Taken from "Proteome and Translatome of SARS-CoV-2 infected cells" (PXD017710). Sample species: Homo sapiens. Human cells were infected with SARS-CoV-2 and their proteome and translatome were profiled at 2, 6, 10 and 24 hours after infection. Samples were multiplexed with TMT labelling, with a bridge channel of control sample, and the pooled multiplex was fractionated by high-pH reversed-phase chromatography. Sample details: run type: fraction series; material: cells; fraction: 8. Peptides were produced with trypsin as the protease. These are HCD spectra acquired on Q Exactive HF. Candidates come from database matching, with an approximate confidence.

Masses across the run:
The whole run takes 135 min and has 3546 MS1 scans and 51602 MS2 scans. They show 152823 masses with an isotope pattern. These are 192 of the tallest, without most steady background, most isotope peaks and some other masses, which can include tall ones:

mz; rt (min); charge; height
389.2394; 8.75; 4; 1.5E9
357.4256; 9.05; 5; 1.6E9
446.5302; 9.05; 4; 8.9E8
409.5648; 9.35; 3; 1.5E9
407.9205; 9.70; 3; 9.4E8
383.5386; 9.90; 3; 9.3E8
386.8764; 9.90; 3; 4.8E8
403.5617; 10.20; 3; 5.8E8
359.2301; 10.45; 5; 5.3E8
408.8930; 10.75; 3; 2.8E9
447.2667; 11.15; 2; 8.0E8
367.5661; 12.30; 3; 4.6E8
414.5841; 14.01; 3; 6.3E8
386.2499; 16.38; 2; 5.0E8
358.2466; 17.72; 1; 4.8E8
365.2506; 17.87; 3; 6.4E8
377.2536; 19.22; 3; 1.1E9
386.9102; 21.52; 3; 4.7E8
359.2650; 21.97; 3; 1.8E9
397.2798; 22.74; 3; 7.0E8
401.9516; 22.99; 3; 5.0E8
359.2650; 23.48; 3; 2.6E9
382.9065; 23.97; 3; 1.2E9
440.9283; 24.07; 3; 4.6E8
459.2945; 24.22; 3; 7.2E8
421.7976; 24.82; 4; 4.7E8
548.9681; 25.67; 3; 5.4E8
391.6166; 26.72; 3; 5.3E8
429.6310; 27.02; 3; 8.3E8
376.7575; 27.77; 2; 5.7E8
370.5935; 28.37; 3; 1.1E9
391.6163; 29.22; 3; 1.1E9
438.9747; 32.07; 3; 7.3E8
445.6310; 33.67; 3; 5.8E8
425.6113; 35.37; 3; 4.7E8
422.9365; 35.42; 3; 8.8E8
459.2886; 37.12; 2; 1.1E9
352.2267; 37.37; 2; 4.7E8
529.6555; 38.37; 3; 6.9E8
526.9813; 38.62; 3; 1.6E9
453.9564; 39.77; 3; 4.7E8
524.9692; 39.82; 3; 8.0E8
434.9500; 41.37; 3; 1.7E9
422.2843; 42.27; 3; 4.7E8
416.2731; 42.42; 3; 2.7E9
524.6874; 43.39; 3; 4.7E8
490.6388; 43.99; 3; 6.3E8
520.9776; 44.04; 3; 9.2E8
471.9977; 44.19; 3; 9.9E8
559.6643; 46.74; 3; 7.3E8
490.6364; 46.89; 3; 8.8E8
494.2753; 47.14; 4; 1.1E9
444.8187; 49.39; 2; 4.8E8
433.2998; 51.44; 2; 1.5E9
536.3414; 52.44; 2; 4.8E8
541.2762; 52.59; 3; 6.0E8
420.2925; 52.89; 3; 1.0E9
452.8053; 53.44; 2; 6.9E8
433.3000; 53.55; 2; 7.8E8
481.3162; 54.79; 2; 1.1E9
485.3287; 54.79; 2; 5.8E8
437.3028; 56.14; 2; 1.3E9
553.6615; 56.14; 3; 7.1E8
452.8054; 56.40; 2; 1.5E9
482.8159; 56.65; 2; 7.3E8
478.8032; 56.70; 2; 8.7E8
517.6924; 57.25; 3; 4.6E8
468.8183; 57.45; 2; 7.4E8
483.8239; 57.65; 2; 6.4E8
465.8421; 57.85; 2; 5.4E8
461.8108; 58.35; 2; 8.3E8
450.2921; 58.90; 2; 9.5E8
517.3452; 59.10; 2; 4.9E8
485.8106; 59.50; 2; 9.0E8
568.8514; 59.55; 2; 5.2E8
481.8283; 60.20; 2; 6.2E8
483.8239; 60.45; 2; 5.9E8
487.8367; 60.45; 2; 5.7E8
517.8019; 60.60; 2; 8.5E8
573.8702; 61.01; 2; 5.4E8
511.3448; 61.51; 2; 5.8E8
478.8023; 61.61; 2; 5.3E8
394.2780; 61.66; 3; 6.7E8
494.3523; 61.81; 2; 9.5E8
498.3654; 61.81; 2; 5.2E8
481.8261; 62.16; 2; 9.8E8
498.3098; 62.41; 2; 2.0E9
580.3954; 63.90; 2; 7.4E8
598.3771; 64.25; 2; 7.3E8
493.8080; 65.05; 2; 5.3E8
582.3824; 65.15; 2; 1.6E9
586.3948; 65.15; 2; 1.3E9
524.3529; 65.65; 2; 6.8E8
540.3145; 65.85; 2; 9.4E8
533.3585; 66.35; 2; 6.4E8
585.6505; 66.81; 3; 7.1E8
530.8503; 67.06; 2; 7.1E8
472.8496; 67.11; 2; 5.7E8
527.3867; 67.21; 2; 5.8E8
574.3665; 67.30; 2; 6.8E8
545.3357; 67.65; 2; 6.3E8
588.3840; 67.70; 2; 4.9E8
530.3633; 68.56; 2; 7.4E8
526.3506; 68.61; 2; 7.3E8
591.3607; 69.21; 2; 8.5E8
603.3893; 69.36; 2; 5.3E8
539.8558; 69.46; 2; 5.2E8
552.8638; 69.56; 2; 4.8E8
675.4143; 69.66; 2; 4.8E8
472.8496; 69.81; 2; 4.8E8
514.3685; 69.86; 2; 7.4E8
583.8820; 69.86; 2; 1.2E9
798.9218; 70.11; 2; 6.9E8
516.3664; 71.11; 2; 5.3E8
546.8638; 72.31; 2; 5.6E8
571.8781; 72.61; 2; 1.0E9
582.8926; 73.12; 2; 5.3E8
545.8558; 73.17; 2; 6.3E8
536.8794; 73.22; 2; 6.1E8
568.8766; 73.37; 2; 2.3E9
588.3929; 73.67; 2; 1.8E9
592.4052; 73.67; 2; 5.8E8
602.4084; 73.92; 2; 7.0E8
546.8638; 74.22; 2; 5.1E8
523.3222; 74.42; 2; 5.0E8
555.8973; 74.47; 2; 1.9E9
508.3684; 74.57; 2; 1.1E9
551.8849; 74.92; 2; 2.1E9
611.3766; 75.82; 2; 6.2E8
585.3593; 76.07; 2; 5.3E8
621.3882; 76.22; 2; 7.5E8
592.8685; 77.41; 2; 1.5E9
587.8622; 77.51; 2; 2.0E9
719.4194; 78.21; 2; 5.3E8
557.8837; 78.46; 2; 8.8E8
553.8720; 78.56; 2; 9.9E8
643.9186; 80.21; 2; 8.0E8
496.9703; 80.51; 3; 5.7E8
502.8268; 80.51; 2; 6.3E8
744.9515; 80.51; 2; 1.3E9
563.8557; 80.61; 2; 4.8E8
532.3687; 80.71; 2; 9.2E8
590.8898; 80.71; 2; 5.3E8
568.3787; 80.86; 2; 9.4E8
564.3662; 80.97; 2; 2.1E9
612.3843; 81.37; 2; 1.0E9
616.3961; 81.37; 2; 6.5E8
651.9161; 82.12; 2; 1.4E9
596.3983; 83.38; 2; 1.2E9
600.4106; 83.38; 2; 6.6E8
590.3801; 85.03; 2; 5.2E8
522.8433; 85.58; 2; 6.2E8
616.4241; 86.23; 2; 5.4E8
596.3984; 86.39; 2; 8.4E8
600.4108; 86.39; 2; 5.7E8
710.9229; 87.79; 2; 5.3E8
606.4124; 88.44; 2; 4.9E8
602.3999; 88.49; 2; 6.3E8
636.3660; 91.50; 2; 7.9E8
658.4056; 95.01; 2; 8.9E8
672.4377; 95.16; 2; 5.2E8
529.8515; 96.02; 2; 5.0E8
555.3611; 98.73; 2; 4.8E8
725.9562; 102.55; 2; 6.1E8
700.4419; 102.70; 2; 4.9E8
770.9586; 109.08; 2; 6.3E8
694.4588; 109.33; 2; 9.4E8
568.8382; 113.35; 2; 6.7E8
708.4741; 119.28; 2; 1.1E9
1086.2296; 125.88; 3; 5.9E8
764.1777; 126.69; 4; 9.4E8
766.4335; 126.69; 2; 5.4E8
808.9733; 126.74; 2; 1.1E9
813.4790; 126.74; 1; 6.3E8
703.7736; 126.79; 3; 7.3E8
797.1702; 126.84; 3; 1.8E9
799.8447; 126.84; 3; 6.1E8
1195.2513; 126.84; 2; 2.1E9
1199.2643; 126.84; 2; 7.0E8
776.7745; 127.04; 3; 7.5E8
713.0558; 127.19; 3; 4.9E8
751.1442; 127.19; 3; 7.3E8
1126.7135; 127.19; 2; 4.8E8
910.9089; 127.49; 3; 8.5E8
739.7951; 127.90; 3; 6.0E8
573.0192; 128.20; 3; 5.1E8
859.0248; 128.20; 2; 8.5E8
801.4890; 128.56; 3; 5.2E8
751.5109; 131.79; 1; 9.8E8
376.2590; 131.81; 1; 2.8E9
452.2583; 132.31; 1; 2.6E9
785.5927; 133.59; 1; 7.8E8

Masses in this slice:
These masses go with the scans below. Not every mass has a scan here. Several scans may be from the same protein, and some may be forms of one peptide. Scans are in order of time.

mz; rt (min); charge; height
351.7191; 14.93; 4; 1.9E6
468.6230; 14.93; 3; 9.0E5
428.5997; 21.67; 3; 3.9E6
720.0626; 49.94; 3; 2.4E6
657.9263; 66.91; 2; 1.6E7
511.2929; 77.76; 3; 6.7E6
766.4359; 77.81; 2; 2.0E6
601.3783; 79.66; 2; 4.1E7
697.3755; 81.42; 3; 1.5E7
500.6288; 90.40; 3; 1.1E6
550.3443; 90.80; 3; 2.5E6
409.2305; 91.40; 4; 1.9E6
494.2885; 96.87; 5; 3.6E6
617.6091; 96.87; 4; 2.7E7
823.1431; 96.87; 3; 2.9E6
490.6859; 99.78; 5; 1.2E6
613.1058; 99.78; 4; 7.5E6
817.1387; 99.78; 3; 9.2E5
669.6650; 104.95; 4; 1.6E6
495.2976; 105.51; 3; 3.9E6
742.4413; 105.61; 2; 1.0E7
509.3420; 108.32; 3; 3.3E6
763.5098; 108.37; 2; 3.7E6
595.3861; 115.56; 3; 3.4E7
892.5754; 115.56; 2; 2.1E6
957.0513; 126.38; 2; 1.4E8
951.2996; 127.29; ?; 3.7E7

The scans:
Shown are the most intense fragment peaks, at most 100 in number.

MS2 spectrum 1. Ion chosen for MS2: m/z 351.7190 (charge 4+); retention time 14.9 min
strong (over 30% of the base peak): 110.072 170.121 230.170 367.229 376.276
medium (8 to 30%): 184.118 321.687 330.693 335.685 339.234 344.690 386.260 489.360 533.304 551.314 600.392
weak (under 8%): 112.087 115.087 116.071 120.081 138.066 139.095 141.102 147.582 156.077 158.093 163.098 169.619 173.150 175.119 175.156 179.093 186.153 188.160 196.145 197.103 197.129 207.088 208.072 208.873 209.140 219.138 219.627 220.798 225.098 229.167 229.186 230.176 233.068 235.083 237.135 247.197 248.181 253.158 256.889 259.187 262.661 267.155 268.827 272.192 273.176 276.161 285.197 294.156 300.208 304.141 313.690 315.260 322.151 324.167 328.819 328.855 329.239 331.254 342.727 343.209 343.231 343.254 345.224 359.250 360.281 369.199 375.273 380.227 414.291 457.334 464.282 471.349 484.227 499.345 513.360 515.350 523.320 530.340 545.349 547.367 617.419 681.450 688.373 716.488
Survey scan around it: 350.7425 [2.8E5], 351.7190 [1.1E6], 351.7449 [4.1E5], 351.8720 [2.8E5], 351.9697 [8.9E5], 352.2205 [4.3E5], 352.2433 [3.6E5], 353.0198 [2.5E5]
Identified fragments: imm(H) 110.072, b1^2 184.118, int(SH-CO) 197.103, int(SH-H2O) 207.088, int(HV-CO) 209.140, int(SH) 225.098, whole tag 230.170, int(HV) 237.135, b3-H2O^2 267.155, b3^2 276.161, int(PSH-H2O) 304.141, int(PSH) 322.151, int(SHV) 324.167, b4-H2O^2 335.685, a1 339.234, b4^2 344.690, y1-NH3 359.250, b1 367.229, y1 376.276, b2 464.282, y2-H2O 471.349, y2 489.360, a3 523.320, b3-H2O 533.304, b3 551.314, y3-NH3 600.392, y3 617.419, b4 688.373, y4 716.488
Rank 1: [+229.1629]-HPSHVQLK[+229.1629] (confidence 0.99)
From: Metallophosphoesterase 1 (MPPE1, Q53F39)

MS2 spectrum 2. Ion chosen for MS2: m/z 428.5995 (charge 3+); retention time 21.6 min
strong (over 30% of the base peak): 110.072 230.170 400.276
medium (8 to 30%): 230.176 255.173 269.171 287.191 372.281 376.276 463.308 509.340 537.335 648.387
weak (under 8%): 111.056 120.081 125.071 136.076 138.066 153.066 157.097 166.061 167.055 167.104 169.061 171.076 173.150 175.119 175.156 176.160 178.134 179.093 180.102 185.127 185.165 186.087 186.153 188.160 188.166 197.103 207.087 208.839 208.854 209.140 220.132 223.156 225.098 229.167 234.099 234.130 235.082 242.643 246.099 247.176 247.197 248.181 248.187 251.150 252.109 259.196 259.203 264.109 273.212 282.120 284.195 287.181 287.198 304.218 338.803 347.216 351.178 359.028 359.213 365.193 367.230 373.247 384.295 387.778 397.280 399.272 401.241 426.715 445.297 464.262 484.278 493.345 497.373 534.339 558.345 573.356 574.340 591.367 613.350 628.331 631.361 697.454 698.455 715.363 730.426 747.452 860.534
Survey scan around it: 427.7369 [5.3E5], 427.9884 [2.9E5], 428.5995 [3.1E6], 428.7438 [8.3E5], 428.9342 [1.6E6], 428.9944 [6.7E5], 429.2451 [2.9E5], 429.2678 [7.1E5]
Identified fragments: imm(H) 110.072, int(VG) 157.097, int(GQ) 186.087, int(LH-CO) 223.156, whole tag 230.170, int(LH) 251.150, a1 259.196, b3^2 269.171, y3-H2O^2 287.181, b1 287.191, b5^2 347.216, a2 372.281, y1 376.276, b2 400.276, y2-H2O 445.297, y2 463.308, a3 509.340, b3 537.335, y3-H2O 573.356, y3-NH3 574.340, y3 591.367, y4-NH3 631.361, y4 648.387, y5-NH3 730.426, y5 747.452
Rank 1: [+229.1629]-GLHVGQSK[+229.1629] (confidence 0.99)
From: Protein TASOR (TASOR, Q9UK61)

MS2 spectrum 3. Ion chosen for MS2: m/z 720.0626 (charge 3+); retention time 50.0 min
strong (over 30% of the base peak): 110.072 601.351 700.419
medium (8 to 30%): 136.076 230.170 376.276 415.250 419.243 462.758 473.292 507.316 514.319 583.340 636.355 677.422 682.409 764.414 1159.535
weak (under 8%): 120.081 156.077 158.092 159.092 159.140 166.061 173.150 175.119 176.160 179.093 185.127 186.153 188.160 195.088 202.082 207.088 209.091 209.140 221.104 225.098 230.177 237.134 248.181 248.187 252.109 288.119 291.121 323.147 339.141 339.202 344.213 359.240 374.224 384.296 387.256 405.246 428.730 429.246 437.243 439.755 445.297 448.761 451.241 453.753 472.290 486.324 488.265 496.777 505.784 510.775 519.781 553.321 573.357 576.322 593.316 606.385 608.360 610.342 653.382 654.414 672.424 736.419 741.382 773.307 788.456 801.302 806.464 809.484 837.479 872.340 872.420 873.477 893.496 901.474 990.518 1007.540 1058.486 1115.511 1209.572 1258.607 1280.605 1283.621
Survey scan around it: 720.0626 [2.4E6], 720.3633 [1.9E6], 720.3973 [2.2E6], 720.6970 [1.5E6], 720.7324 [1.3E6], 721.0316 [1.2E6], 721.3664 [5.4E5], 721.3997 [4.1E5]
Identified fragments: imm(H) 110.072, int(SN) 202.082, int(HS-H2O) 207.088, int(VH-CO) 209.140, int(HS) 225.098, whole tag 230.170, int(VH) 237.134, int(SEA) 288.119, int(HSN) 339.141, b1 344.213, y1 376.276, a2 387.256, b2 415.250, b6^2 419.243, b7-H2O^2 453.753, b7^2 462.758, a3 486.324, y2 507.316, b8-H2O^2 510.775, b3 514.319, b8^2 519.781, a4 573.357, b9^2 576.322, b4-H2O 583.340, b4 601.351, y3 606.385, a5 672.424, y4 677.422, b5-H2O 682.409, b5 700.419, b12^2 741.382, y5-H2O 788.456, y5 806.464, a6 809.484, b6 837.479, y6 893.496, y7-NH3 990.518, y7 1007.540
Rank 1: [+229.1629]-NAVSVHSNLNSEAVMK[+229.1629] (confidence 0.99)
From: Deoxynucleotidyltransferase terminal-interacting protein 2 (DNTTIP2, Q5QJE6)
Probable second peptide in the scan: [+229.1629]-SGVYQHVTGEMMGGHAIR/3 at m/z 720.36, with y1 175.119, y3 359.240, b2 374.224, b3 473.292, y5 553.321, y6 610.342, b4 636.355, b5 764.414, y8 872.420, b6 901.474, y10 1058.486, y11 1159.535, y12 1258.607

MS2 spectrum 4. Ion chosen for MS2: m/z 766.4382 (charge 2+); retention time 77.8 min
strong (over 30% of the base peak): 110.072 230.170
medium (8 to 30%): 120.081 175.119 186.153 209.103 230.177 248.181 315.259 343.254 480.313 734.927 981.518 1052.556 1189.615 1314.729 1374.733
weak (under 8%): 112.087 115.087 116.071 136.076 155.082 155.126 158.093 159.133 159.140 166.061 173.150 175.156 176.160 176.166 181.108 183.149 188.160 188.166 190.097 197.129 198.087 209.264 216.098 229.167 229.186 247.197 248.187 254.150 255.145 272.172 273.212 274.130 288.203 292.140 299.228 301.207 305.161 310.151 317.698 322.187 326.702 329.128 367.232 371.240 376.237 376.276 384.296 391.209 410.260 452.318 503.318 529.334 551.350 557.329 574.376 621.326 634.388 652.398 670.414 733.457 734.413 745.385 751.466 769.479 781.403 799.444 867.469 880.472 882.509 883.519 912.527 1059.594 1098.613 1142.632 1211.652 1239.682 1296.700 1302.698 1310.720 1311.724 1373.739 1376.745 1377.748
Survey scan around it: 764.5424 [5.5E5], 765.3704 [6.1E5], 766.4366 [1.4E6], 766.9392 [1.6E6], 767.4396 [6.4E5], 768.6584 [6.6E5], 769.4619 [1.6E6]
Identified fragments: imm(H) 110.072, imm(R-NH3) 112.087, imm(F) 120.081, y1-NH3 158.093, y1 175.119, whole tag 230.170, int(HAT-H2O) 292.140, y2-NH3 305.161, int(HAT) 310.151, a1 315.259, y2 322.187, b1 343.254, b5-H2O^2 367.232, b5^2 376.237, y6^2 391.209, a2 452.318, b2 480.313, b3 551.350, b4-H2O 634.388, b4 652.398, b5-H2O 733.457, b5 751.466, y6 781.403, y7 880.472, b6 882.509, y8 981.518, y9 1052.556, y10 1189.615
Rank 1: [+229.1629]-LHATVMNTLFR (confidence 0.99)
From: Activating signal cointegrator 1 complex subunit 1 (ASCC1, Q8N9N2)

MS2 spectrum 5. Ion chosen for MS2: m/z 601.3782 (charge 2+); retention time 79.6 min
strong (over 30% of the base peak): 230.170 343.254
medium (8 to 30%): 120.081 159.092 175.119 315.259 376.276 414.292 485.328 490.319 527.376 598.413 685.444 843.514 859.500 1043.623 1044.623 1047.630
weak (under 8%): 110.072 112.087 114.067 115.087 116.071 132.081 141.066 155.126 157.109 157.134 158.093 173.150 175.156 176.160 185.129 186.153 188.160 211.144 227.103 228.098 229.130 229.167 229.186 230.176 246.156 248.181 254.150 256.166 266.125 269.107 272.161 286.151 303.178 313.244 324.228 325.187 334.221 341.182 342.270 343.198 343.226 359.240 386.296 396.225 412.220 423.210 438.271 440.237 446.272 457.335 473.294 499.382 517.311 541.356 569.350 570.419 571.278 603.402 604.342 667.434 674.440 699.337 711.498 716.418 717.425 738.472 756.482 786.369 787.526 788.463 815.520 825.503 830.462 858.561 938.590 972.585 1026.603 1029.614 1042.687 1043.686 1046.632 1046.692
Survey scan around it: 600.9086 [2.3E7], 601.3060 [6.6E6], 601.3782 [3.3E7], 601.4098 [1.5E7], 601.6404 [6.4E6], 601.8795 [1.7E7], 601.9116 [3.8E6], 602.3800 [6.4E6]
Identified fragments: imm(R-NH3) 112.087, y1-H2O 157.109, y1-NH3 158.093, y1 175.119, y2-NH3 229.130, whole tag 230.170, y2 246.156, int(ALS-H2O) 254.150, int(AAL) 256.166, int(ALS) 272.161, a1 315.259, int(AALS) 343.198, b1 343.254, y3 359.240, a2 386.296, b2 414.292, y4 446.272, a3 457.335, b3 485.328, y5 517.311, a4 570.419, b4 598.413, y6 604.342, b5-H2O 667.434, b5 685.444, y7 717.425, b6-H2O 738.472, b6 756.482, y8 788.463, a7 815.520, b7-H2O 825.503, b7 843.514, y9 859.500, b8-H2O 938.590
Rank 1: [+229.1629]-LAALSASLAR (confidence 0.99)
From: Pescadillo homolog (PES1, O00541)
Probable second peptide in the scan: [+229.1629]-IPEFNWSQMHQR/3 at m/z 601.31, with y2 303.178, y3 440.237, b3 569.350, y4 571.278, y5 699.337, b4 716.418, y6 786.369, b5 830.462

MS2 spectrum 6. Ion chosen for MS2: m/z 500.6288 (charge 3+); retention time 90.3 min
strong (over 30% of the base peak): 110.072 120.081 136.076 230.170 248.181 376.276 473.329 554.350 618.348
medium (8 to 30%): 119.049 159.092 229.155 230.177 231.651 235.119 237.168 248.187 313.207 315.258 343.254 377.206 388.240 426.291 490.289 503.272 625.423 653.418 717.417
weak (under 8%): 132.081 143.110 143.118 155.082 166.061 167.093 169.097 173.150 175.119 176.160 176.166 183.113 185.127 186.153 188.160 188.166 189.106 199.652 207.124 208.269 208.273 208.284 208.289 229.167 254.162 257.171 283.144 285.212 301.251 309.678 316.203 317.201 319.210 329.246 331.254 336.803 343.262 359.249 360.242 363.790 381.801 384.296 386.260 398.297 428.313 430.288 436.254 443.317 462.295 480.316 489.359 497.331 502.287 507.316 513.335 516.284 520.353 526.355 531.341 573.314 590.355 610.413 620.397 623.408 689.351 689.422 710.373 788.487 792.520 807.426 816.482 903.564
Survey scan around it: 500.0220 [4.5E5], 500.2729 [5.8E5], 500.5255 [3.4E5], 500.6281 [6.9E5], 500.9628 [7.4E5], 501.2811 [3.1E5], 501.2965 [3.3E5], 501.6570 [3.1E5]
Identified fragments: imm(F) 120.081, imm(Y) 136.076, whole tag 230.170, y2^2 237.168, y1-NH3 359.249, y1 376.276, b1 377.206, b2-CH4SO 426.291, a2 462.295, y2 473.329, b2 490.289, b3-CH4SO 554.350, a3 590.355, b3 618.348, y3 620.397, b4-CH4SO 653.418, a4 689.422, b4 717.417, b5-CH4SO 816.482
Rank 1: [+229.1629]-M[+15.9949]IQVYFPK[+229.1629] (confidence 0.99)
From: Small ribosomal subunit protein mS22 (MRPS22, P82650)

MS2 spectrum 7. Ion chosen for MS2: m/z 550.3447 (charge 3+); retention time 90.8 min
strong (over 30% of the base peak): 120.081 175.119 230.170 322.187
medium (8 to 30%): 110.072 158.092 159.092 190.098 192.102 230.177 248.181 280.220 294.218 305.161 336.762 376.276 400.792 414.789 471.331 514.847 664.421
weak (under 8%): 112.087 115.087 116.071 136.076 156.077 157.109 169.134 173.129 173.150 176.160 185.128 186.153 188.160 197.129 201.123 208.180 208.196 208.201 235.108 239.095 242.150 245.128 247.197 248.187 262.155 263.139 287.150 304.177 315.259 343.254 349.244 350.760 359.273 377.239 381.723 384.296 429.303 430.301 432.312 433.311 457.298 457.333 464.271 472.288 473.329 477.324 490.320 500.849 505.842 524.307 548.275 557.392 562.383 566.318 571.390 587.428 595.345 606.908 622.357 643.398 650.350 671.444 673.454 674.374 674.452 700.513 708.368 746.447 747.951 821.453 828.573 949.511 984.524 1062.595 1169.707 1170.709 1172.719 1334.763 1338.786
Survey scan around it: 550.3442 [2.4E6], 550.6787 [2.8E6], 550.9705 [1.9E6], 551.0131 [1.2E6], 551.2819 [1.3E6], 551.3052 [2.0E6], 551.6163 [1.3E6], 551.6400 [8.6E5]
Identified fragments: imm(R-NH3) 112.087, imm(F) 120.081, y1-H2O 157.109, y1-NH3 158.092, int(LS-CO) 173.129, y1 175.119, int(LA) 185.128, int(LS) 201.123, whole tag 230.170, int(LQ) 242.150, b1^2 294.218, y2-H2O 304.177, y2-NH3 305.161, y2 322.187, b2^2 350.760, b3^2 414.789, b4^2 471.331, b5-H2O^2 505.842, b5^2 514.847, b6-H2O^2 562.383, b6^2 571.390, b1 587.428, b7^2 606.908, b8^2 664.421, b2 700.513, y6 708.368, y7 821.453, b3 828.573, y8 949.511, y9 1062.595
Rank 1: [+229.1629]-K[+229.1629]LQLSLADFR (confidence 0.99)
From: Pescadillo homolog (PES1, O00541)

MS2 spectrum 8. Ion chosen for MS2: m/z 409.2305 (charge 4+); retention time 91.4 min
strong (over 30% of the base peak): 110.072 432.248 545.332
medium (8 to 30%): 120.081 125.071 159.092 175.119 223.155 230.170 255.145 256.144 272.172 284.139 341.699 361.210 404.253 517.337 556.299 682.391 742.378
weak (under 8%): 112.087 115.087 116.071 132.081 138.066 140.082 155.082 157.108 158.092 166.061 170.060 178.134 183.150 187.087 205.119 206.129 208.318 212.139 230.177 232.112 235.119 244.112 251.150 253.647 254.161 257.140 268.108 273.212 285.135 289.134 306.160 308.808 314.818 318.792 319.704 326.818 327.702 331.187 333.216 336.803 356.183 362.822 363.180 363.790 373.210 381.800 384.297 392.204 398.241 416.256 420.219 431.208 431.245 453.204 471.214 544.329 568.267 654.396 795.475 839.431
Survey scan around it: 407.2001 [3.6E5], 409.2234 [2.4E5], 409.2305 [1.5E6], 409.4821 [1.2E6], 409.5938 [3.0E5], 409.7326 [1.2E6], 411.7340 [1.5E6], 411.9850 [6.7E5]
Identified fragments: imm(H) 110.072, imm(R-NH3) 112.087, imm(F) 120.081, y1-H2O 157.108, y1-NH3 158.092, imm(W) 159.092, y1 175.119, y3^2 205.119, int(LH-CO) 223.155, whole tag 230.170, int(HP) 235.119, int(LH) 251.150, y2-H2O 254.161, y2-NH3 255.145, int(PW-CO) 256.144, int(FH-CO) 257.140, y2 272.172, int(PW) 284.139, int(FH) 285.135, a1 333.216, b4^2 341.699, b1 361.210, y5-NH3^2 363.180, y3-NH3 392.204, b5^2 398.241, a2 404.253, y6^2 420.219, int(PWF) 431.208, b2 432.248, int(WFH) 471.214, a3 517.337, b3 545.332, y4 556.299, int(PWFH) 568.267, a4 654.396, b4 682.391, y5 742.378, b5 795.475, y6 839.431
Rank 1: [+229.1629]-MALHLPWFHPR (confidence 0.99)
From: CUB domain-containing protein 1 (CDCP1, Q9H5V8)

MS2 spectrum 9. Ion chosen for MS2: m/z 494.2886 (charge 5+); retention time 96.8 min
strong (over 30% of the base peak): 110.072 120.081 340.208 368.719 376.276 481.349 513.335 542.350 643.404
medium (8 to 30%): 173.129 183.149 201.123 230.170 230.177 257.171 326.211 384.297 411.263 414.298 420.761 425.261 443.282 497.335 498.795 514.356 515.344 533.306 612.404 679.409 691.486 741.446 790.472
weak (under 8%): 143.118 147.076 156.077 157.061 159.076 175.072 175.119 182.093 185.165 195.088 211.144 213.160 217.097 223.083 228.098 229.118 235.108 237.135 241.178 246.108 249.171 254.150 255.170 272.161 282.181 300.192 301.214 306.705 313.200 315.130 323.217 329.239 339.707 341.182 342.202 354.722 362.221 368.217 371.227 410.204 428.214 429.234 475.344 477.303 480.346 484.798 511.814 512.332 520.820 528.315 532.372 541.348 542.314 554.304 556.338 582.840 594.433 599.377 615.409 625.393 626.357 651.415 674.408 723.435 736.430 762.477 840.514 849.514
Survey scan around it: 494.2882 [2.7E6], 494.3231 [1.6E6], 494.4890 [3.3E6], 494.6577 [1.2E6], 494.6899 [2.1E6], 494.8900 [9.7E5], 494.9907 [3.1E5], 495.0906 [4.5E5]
Identified fragments: imm(H) 110.072, imm(F) 120.081, int(SS-CO) 147.076, int(SS-H2O) 157.061, int(SA) 159.076, int(SL-CO) 173.129, int(SS) 175.072, int(LV-CO) 185.165, int(HG) 195.088, int(SL) 201.123, int(LV) 213.160, int(FS-H2O) 217.097, int(SSA-H2O) 228.098, int(VE) 229.118, whole tag 230.170, int(FS) 235.108, int(VH) 237.135, int(SSA) 246.108, int(ASL-H2O) 254.150, y2^2 257.171, int(ASL) 272.161, int(SLV-H2O) 282.181, int(SLV) 300.192, y3^2 306.705, b1 329.239, b4^2 340.208, int(LVE) 342.202, y4-H2O^2 362.221, b5^2 368.719, y4^2 371.227, y1 376.276, y5^2 420.761, b6^2 425.261, int(SLVE) 429.234, b2 443.282, y6^2 477.303, b7^2 498.795, y7-H2O^2 511.814, y2 513.335, a3 514.356, y7^2 520.820, b8-H2O^2 533.306, b8^2 542.314, b3 542.350, y8^2 556.338, b9-H2O^2 582.840, y3 612.404, b10-H2O^2 626.357, a4 651.415, b4 679.409, y4-H2O 723.435, b5 736.430, y4 741.446, y5 840.514, b6 849.514
Rank 1: [+229.1629]-VNVHGIFSVSSASLVEVHK[+229.1629] (confidence 0.99)
From: Heat shock 70 kDa protein 4 (HSPA4, P34932)

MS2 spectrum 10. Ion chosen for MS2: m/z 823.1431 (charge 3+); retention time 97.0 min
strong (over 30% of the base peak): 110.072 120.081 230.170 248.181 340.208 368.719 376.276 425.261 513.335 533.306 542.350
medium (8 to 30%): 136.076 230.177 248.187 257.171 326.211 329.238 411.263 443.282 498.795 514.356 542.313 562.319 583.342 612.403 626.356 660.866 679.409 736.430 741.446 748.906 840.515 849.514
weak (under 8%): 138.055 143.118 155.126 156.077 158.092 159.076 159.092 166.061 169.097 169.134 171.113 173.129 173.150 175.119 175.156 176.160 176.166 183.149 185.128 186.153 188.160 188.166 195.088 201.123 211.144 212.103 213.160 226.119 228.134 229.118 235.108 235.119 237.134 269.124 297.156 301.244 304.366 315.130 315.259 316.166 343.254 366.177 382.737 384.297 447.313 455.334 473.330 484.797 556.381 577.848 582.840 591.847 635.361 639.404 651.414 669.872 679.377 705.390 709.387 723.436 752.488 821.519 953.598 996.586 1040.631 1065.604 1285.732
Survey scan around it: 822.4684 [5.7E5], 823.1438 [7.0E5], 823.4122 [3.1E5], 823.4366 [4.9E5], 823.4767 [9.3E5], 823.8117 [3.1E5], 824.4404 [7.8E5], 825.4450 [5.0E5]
Same neutral mass as scan 9, in a different charge state and at about the same time. The peaks in common include that scan's b7^2, b8^2, y1, y2, y2^2, y3, y4 and y5.
Identified fragments: imm(H) 110.072, imm(F) 120.081, int(GI-CO) 143.118, int(SA) 159.076, int(GI) 171.113, int(SL-CO) 173.129, int(HG) 195.088, int(SL) 201.123, int(LV) 213.160, int(VE) 229.118, whole tag 230.170, int(FS) 235.108, int(VH) 237.134, y2^2 257.171, a1 301.244, b1 329.238, b4^2 340.208, int(EVH) 366.177, b5^2 368.719, y1 376.276, b6^2 425.261, b2 443.282, b7^2 498.795, y2 513.335, a3 514.356, b8-H2O^2 533.306, b8^2 542.313, b3 542.350, b9-H2O^2 582.840, b9^2 591.847, y3 612.403, b10-H2O^2 626.356, b10^2 635.361, a4 651.414, b11-H2O^2 669.872, b4 679.409, b12-H2O^2 705.390, y4-H2O 723.436, b5 736.430, y4 741.446, b13-H2O^2 748.906, a6 821.519, y5 840.515, b6 849.514, y6 953.598, b7 996.586, y7 1040.631, b8-H2O 1065.604, y10 1285.732
Rank 1: [+229.1629]-VNVHGIFSVSSASLVEVHK[+229.1629] (confidence 0.99)
From: Heat shock 70 kDa protein 4 (HSPA4, P34932)

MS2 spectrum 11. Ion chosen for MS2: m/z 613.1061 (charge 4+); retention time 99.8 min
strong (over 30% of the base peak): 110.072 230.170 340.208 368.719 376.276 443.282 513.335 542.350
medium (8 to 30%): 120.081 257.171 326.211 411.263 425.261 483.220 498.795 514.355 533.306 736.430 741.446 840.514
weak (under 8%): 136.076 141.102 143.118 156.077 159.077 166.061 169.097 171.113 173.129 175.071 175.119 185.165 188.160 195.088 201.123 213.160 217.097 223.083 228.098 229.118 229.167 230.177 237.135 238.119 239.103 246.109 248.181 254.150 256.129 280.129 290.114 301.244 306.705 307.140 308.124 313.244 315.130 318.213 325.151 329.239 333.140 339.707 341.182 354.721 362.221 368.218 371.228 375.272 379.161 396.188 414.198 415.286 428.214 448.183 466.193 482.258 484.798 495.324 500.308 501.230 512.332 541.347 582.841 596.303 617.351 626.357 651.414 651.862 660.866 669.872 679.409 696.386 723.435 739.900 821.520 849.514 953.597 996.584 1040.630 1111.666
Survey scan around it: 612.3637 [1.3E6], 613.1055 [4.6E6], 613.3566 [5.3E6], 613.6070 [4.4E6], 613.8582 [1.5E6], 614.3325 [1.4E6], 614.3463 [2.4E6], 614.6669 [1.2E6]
Compared with scan 9, this peptide measures about 18.01 Da lighter. Shared peaks include that scan's b7^2, y1, y2, y2^2, y3^2, y4, y4^2 and y5. Shifted by that mass, divided by the ion's charge: that scan's b8^2 to 533.306.
Identified fragments: imm(H) 110.072, imm(F) 120.081, int(S[-18.0106]V-CO) 141.102, int(GI-CO) 143.118, int(SA) 159.077, int(S[-18.0106]V) 169.097, int(GI) 171.113, int(SL-CO) 173.129, int(SS) 175.071, int(LV-CO) 185.165, int(HG) 195.088, int(SL) 201.123, int(LV) 213.160, int(FS[-18.0106]) 217.097, int(SSA-H2O) 228.098, int(VE) 229.118, whole tag 230.170, int(VH) 237.135, int(S[-18.0106]VS-H2O) 238.119, int(SSA) 246.109, int(S[-18.0106]VS) 256.129, y2^2 257.171, a1 301.244, y3^2 306.705, b1 329.239, int(SSAS) 333.140, b4^2 340.208, y4-H2O^2 362.221, b5^2 368.719, y4^2 371.228, y1 376.276, a2 415.286, b6^2 425.261, b2 443.282, y2-H2O 495.324, b7^2 498.795, y2 513.335, a3 514.355, b8^2 533.306, b3 542.350, b9^2 582.841, b10-H2O^2 617.351, b10^2 626.357, a4 651.414, b11-H2O^2 660.866, b11^2 669.872, b4 679.409, b12-H2O^2 696.386, y4-H2O 723.435, b5 736.430, b13-H2O^2 739.900, y4 741.446, a6 821.520, y5 840.514, b6 849.514, y6 953.597, b7 996.584, y7 1040.630, y8 1111.666
Rank 1: [+229.1629]-VNVHGIFS[-18.0106]VSSASLVEVHK[+229.1629] (confidence 0.90)
From: Heat shock 70 kDa protein 4 (HSPA4, P34932)

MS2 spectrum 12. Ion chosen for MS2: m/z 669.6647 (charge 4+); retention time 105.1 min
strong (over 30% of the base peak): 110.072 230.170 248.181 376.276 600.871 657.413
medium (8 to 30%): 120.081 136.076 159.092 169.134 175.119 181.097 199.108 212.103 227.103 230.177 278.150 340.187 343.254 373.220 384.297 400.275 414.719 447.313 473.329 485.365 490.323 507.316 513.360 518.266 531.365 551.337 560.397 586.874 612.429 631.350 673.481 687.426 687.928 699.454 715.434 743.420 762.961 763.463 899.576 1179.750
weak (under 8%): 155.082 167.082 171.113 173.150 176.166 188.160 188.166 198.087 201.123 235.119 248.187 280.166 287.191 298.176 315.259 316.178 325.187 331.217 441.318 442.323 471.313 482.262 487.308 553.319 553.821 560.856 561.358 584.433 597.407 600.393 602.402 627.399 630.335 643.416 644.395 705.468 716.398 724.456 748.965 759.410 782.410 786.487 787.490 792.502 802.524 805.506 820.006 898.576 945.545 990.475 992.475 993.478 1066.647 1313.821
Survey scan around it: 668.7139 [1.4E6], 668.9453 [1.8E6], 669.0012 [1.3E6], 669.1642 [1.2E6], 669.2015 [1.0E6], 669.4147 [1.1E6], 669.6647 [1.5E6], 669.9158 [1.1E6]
Identified fragments: none made
Rank 1: no confident match

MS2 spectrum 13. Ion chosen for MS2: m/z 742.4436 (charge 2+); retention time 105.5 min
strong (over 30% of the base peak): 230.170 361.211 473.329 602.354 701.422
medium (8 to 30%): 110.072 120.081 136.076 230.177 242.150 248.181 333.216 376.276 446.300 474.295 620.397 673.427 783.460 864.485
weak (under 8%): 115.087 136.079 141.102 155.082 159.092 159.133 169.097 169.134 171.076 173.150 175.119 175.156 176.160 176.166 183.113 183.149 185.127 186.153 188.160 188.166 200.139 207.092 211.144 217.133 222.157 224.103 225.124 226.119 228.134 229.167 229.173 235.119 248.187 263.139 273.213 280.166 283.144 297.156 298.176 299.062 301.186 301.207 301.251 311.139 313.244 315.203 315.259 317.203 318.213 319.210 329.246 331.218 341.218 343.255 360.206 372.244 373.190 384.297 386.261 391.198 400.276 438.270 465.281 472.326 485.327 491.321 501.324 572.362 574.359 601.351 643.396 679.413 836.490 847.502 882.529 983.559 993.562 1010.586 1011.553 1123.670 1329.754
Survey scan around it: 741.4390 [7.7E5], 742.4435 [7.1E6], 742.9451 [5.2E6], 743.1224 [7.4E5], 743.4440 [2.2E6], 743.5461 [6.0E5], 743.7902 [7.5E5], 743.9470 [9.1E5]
Compared with scan 6, this peptide measures about 15.99 Da lighter. Recurring here: that scan's y1, y2 and y3. Shifted by that mass: scan 6's b1 to 361.211, b2 to 474.295, b3 to 602.354, b4 to 701.422.
Identified fragments: imm(F) 120.081, imm(Y) 136.076, int(QV-CO) 200.139, int(QV) 228.134, whole tag 230.170, int(IQ) 242.150, int(VY) 263.139, int(YF-CO) 283.144, int(YF) 311.139, a1 333.216, int(IQV) 341.218, b1 361.211, y1 376.276, int(QVY) 391.198, a2 446.300, y2 473.329, b2 474.295, a3 574.359, b3 602.354, y3 620.397, a4 673.427, b4 701.422, y4 783.460, a5 836.490, b5 864.485, y5 882.529, a6 983.559, y6 1010.586, b6 1011.553, y7 1123.670
Rank 1: [+229.1629]-MIQVYFPK[+229.1629] (confidence 0.99)
From: Small ribosomal subunit protein mS22 (MRPS22, P82650)

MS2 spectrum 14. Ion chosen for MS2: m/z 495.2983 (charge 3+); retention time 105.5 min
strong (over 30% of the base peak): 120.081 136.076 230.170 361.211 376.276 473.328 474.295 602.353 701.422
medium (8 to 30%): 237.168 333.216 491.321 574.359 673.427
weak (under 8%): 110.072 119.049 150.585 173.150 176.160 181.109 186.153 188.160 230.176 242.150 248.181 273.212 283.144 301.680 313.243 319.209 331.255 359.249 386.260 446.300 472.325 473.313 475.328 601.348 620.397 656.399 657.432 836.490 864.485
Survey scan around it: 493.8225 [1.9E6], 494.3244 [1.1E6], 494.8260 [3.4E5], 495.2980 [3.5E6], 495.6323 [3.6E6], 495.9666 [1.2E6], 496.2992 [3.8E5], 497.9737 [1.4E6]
The same neutral mass as scan 13, at another charge and at about the same time. Recurring here: scan 13's b1, b2, b3, b4, b5, y1, y2 and y3.
Identified fragments: imm(F) 120.081, imm(Y) 136.076, whole tag 230.170, y2^2 237.168, int(IQ) 242.150, a1 333.216, y1-NH3 359.249, b1 361.211, y1 376.276, a2 446.300, y2 473.328, b2 474.295, a3 574.359, b3 602.353, y3 620.397, a4 673.427, b4 701.422, a5 836.490, b5 864.485
Rank 1: [+229.1629]-MIQVYFPK[+229.1629] (confidence 0.99)
From: Small ribosomal subunit protein mS22 (MRPS22, P82650)

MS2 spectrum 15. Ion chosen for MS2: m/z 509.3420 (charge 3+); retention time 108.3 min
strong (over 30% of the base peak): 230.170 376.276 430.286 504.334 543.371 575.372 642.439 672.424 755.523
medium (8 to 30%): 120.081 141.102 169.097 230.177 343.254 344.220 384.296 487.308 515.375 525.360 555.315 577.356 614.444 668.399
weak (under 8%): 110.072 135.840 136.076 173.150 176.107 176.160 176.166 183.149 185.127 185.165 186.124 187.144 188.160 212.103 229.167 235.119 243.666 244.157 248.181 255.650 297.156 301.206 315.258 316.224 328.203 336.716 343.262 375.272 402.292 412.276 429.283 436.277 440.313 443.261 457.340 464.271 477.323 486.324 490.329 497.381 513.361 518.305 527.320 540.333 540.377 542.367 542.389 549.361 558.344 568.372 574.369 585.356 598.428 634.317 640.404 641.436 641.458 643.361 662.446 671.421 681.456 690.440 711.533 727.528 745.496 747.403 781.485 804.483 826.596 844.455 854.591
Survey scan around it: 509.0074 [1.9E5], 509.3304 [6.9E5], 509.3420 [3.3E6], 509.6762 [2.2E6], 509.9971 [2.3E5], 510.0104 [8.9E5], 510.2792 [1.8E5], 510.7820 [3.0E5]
Identified fragments: int(PA-CO) 141.102, int(PA) 169.097, whole tag 230.170, y2-NH3^2 244.157, int(PAQ) 297.156, a1 315.258, y4-NH3^2 328.203, y4^2 336.716, b1 343.254, y1 376.276, a2 402.292, b2-H2O 412.276, b2 430.286, y2-H2O 486.324, y2-NH3 487.308, y2 504.334, a3 515.375, b3-H2O 525.360, b3 543.371, y3-NH3 558.344, y3 575.372, a4 614.444, b4 642.439, y4 672.424, a5 727.528, b5 755.523, a6 826.596, b6 854.591
Rank 1: [+229.1629]-LSLVLVPAQK[+229.1629] (confidence 0.99)
From: CUB domain-containing protein 1 (CDCP1, Q9H5V8)

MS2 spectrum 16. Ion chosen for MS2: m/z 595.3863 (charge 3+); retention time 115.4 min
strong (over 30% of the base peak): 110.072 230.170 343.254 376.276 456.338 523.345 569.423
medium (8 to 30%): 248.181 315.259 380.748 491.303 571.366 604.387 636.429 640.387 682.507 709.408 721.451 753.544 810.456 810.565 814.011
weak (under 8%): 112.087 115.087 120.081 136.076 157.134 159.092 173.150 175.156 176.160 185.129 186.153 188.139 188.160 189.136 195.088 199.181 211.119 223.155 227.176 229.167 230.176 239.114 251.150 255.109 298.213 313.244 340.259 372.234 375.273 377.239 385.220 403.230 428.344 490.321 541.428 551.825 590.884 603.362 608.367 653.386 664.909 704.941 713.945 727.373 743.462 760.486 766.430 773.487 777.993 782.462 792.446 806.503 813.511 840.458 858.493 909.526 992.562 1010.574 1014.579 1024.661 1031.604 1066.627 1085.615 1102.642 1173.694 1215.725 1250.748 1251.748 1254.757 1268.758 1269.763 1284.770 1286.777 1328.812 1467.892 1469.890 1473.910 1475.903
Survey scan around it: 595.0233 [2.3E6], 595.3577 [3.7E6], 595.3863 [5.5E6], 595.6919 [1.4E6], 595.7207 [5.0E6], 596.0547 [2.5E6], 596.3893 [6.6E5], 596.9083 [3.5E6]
Identified fragments: imm(R-NH3) 112.087, int(LA-CO) 157.134, int(LA) 185.129, int(LL-CO) 199.181, int(LL) 227.176, whole tag 230.170, int(LLA) 298.213, a1 315.259, int(LLL) 340.259, b1 343.254, y4-NH3^2 372.234, y1 376.276, y4^2 380.748, int(DRL) 385.220, a2 428.344, b2 456.338, y2 491.303, a3 541.428, y8^2 551.825, b3 569.423, b9^2 590.884, y3 604.387, y9^2 608.367, y10^2 664.909, b4 682.507, b11^2 704.941, y11^2 721.451, y4-NH3 743.462, b5 753.544, y4 760.486, b6 810.565, y5-NH3 858.493, y7-NH3 1014.579, b8 1024.661, y7 1031.604, y8-NH3 1085.615, y8 1102.642, y9 1215.725, y10 1328.812
Rank 1: [+229.1629]-LLLLAGVDRLDK[+229.1629] (confidence 0.99)
From: Protein phosphatase methylesterase 1 (PPME1, Q9Y570)

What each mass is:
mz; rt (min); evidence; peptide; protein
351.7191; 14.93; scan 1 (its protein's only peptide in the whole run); [+229.1629]-HPSHVQLK[+229.1629]; MPPE1 (rests on one peptide)
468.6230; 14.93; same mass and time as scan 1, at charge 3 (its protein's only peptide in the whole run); [+229.1629]-HPSHVQLK[+229.1629]; MPPE1 (rests on one peptide)
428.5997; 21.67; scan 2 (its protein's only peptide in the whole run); [+229.1629]-GLHVGQSK[+229.1629]; TASOR (rests on one peptide)
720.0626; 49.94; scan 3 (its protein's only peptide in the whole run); [+229.1629]-NAVSVHSNLNSEAVMK[+229.1629]; DNTTIP2 (rests on one peptide)
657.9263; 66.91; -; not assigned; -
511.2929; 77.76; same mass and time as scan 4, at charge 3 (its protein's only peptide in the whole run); [+229.1629]-LHATVMNTLFR; ASCC1 (rests on one peptide)
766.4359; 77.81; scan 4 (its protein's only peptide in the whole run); [+229.1629]-LHATVMNTLFR; ASCC1 (rests on one peptide)
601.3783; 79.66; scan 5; [+229.1629]-LAALSASLAR; PES1
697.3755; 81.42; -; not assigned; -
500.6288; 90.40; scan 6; [+229.1629]-M[+15.9949]IQVYFPK[+229.1629]; MRPS22
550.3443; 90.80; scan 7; [+229.1629]-K[+229.1629]LQLSLADFR; PES1
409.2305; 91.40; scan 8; [+229.1629]-MALHLPWFHPR; CDCP1
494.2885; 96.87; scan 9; [+229.1629]-VNVHGIFSVSSASLVEVHK[+229.1629]; HSPA4
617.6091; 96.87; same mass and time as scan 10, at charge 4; [+229.1629]-VNVHGIFSVSSASLVEVHK[+229.1629]; HSPA4
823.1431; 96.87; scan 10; [+229.1629]-VNVHGIFSVSSASLVEVHK[+229.1629]; HSPA4
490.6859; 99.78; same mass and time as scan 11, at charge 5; [+229.1629]-VNVHGIFS[-18.0106]VSSASLVEVHK[+229.1629]; HSPA4
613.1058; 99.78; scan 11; [+229.1629]-VNVHGIFS[-18.0106]VSSASLVEVHK[+229.1629]; HSPA4
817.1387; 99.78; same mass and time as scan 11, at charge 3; [+229.1629]-VNVHGIFS[-18.0106]VSSASLVEVHK[+229.1629]; HSPA4
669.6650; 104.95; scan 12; not assigned; -
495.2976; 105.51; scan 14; [+229.1629]-MIQVYFPK[+229.1629]; MRPS22
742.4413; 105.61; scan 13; [+229.1629]-MIQVYFPK[+229.1629]; MRPS22
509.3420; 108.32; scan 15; [+229.1629]-LSLVLVPAQK[+229.1629]; CDCP1
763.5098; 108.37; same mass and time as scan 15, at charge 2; [+229.1629]-LSLVLVPAQK[+229.1629]; CDCP1
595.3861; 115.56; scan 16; [+229.1629]-LLLLAGVDRLDK[+229.1629]; PPME1
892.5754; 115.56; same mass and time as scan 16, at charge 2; [+229.1629]-LLLLAGVDRLDK[+229.1629]; PPME1
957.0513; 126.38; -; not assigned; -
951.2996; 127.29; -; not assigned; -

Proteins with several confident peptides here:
- Scans 5 and 7: 2 peptides of Pescadillo homolog (PES1, O00541). These scans cover residues 26-35 and 276-285 of its 588 residues.
- Scans 8 and 15: 2 peptides of CUB domain-containing protein 1 (CDCP1, Q9H5V8). These scans cover residues 194-204 and 457-466 of its 836 residues.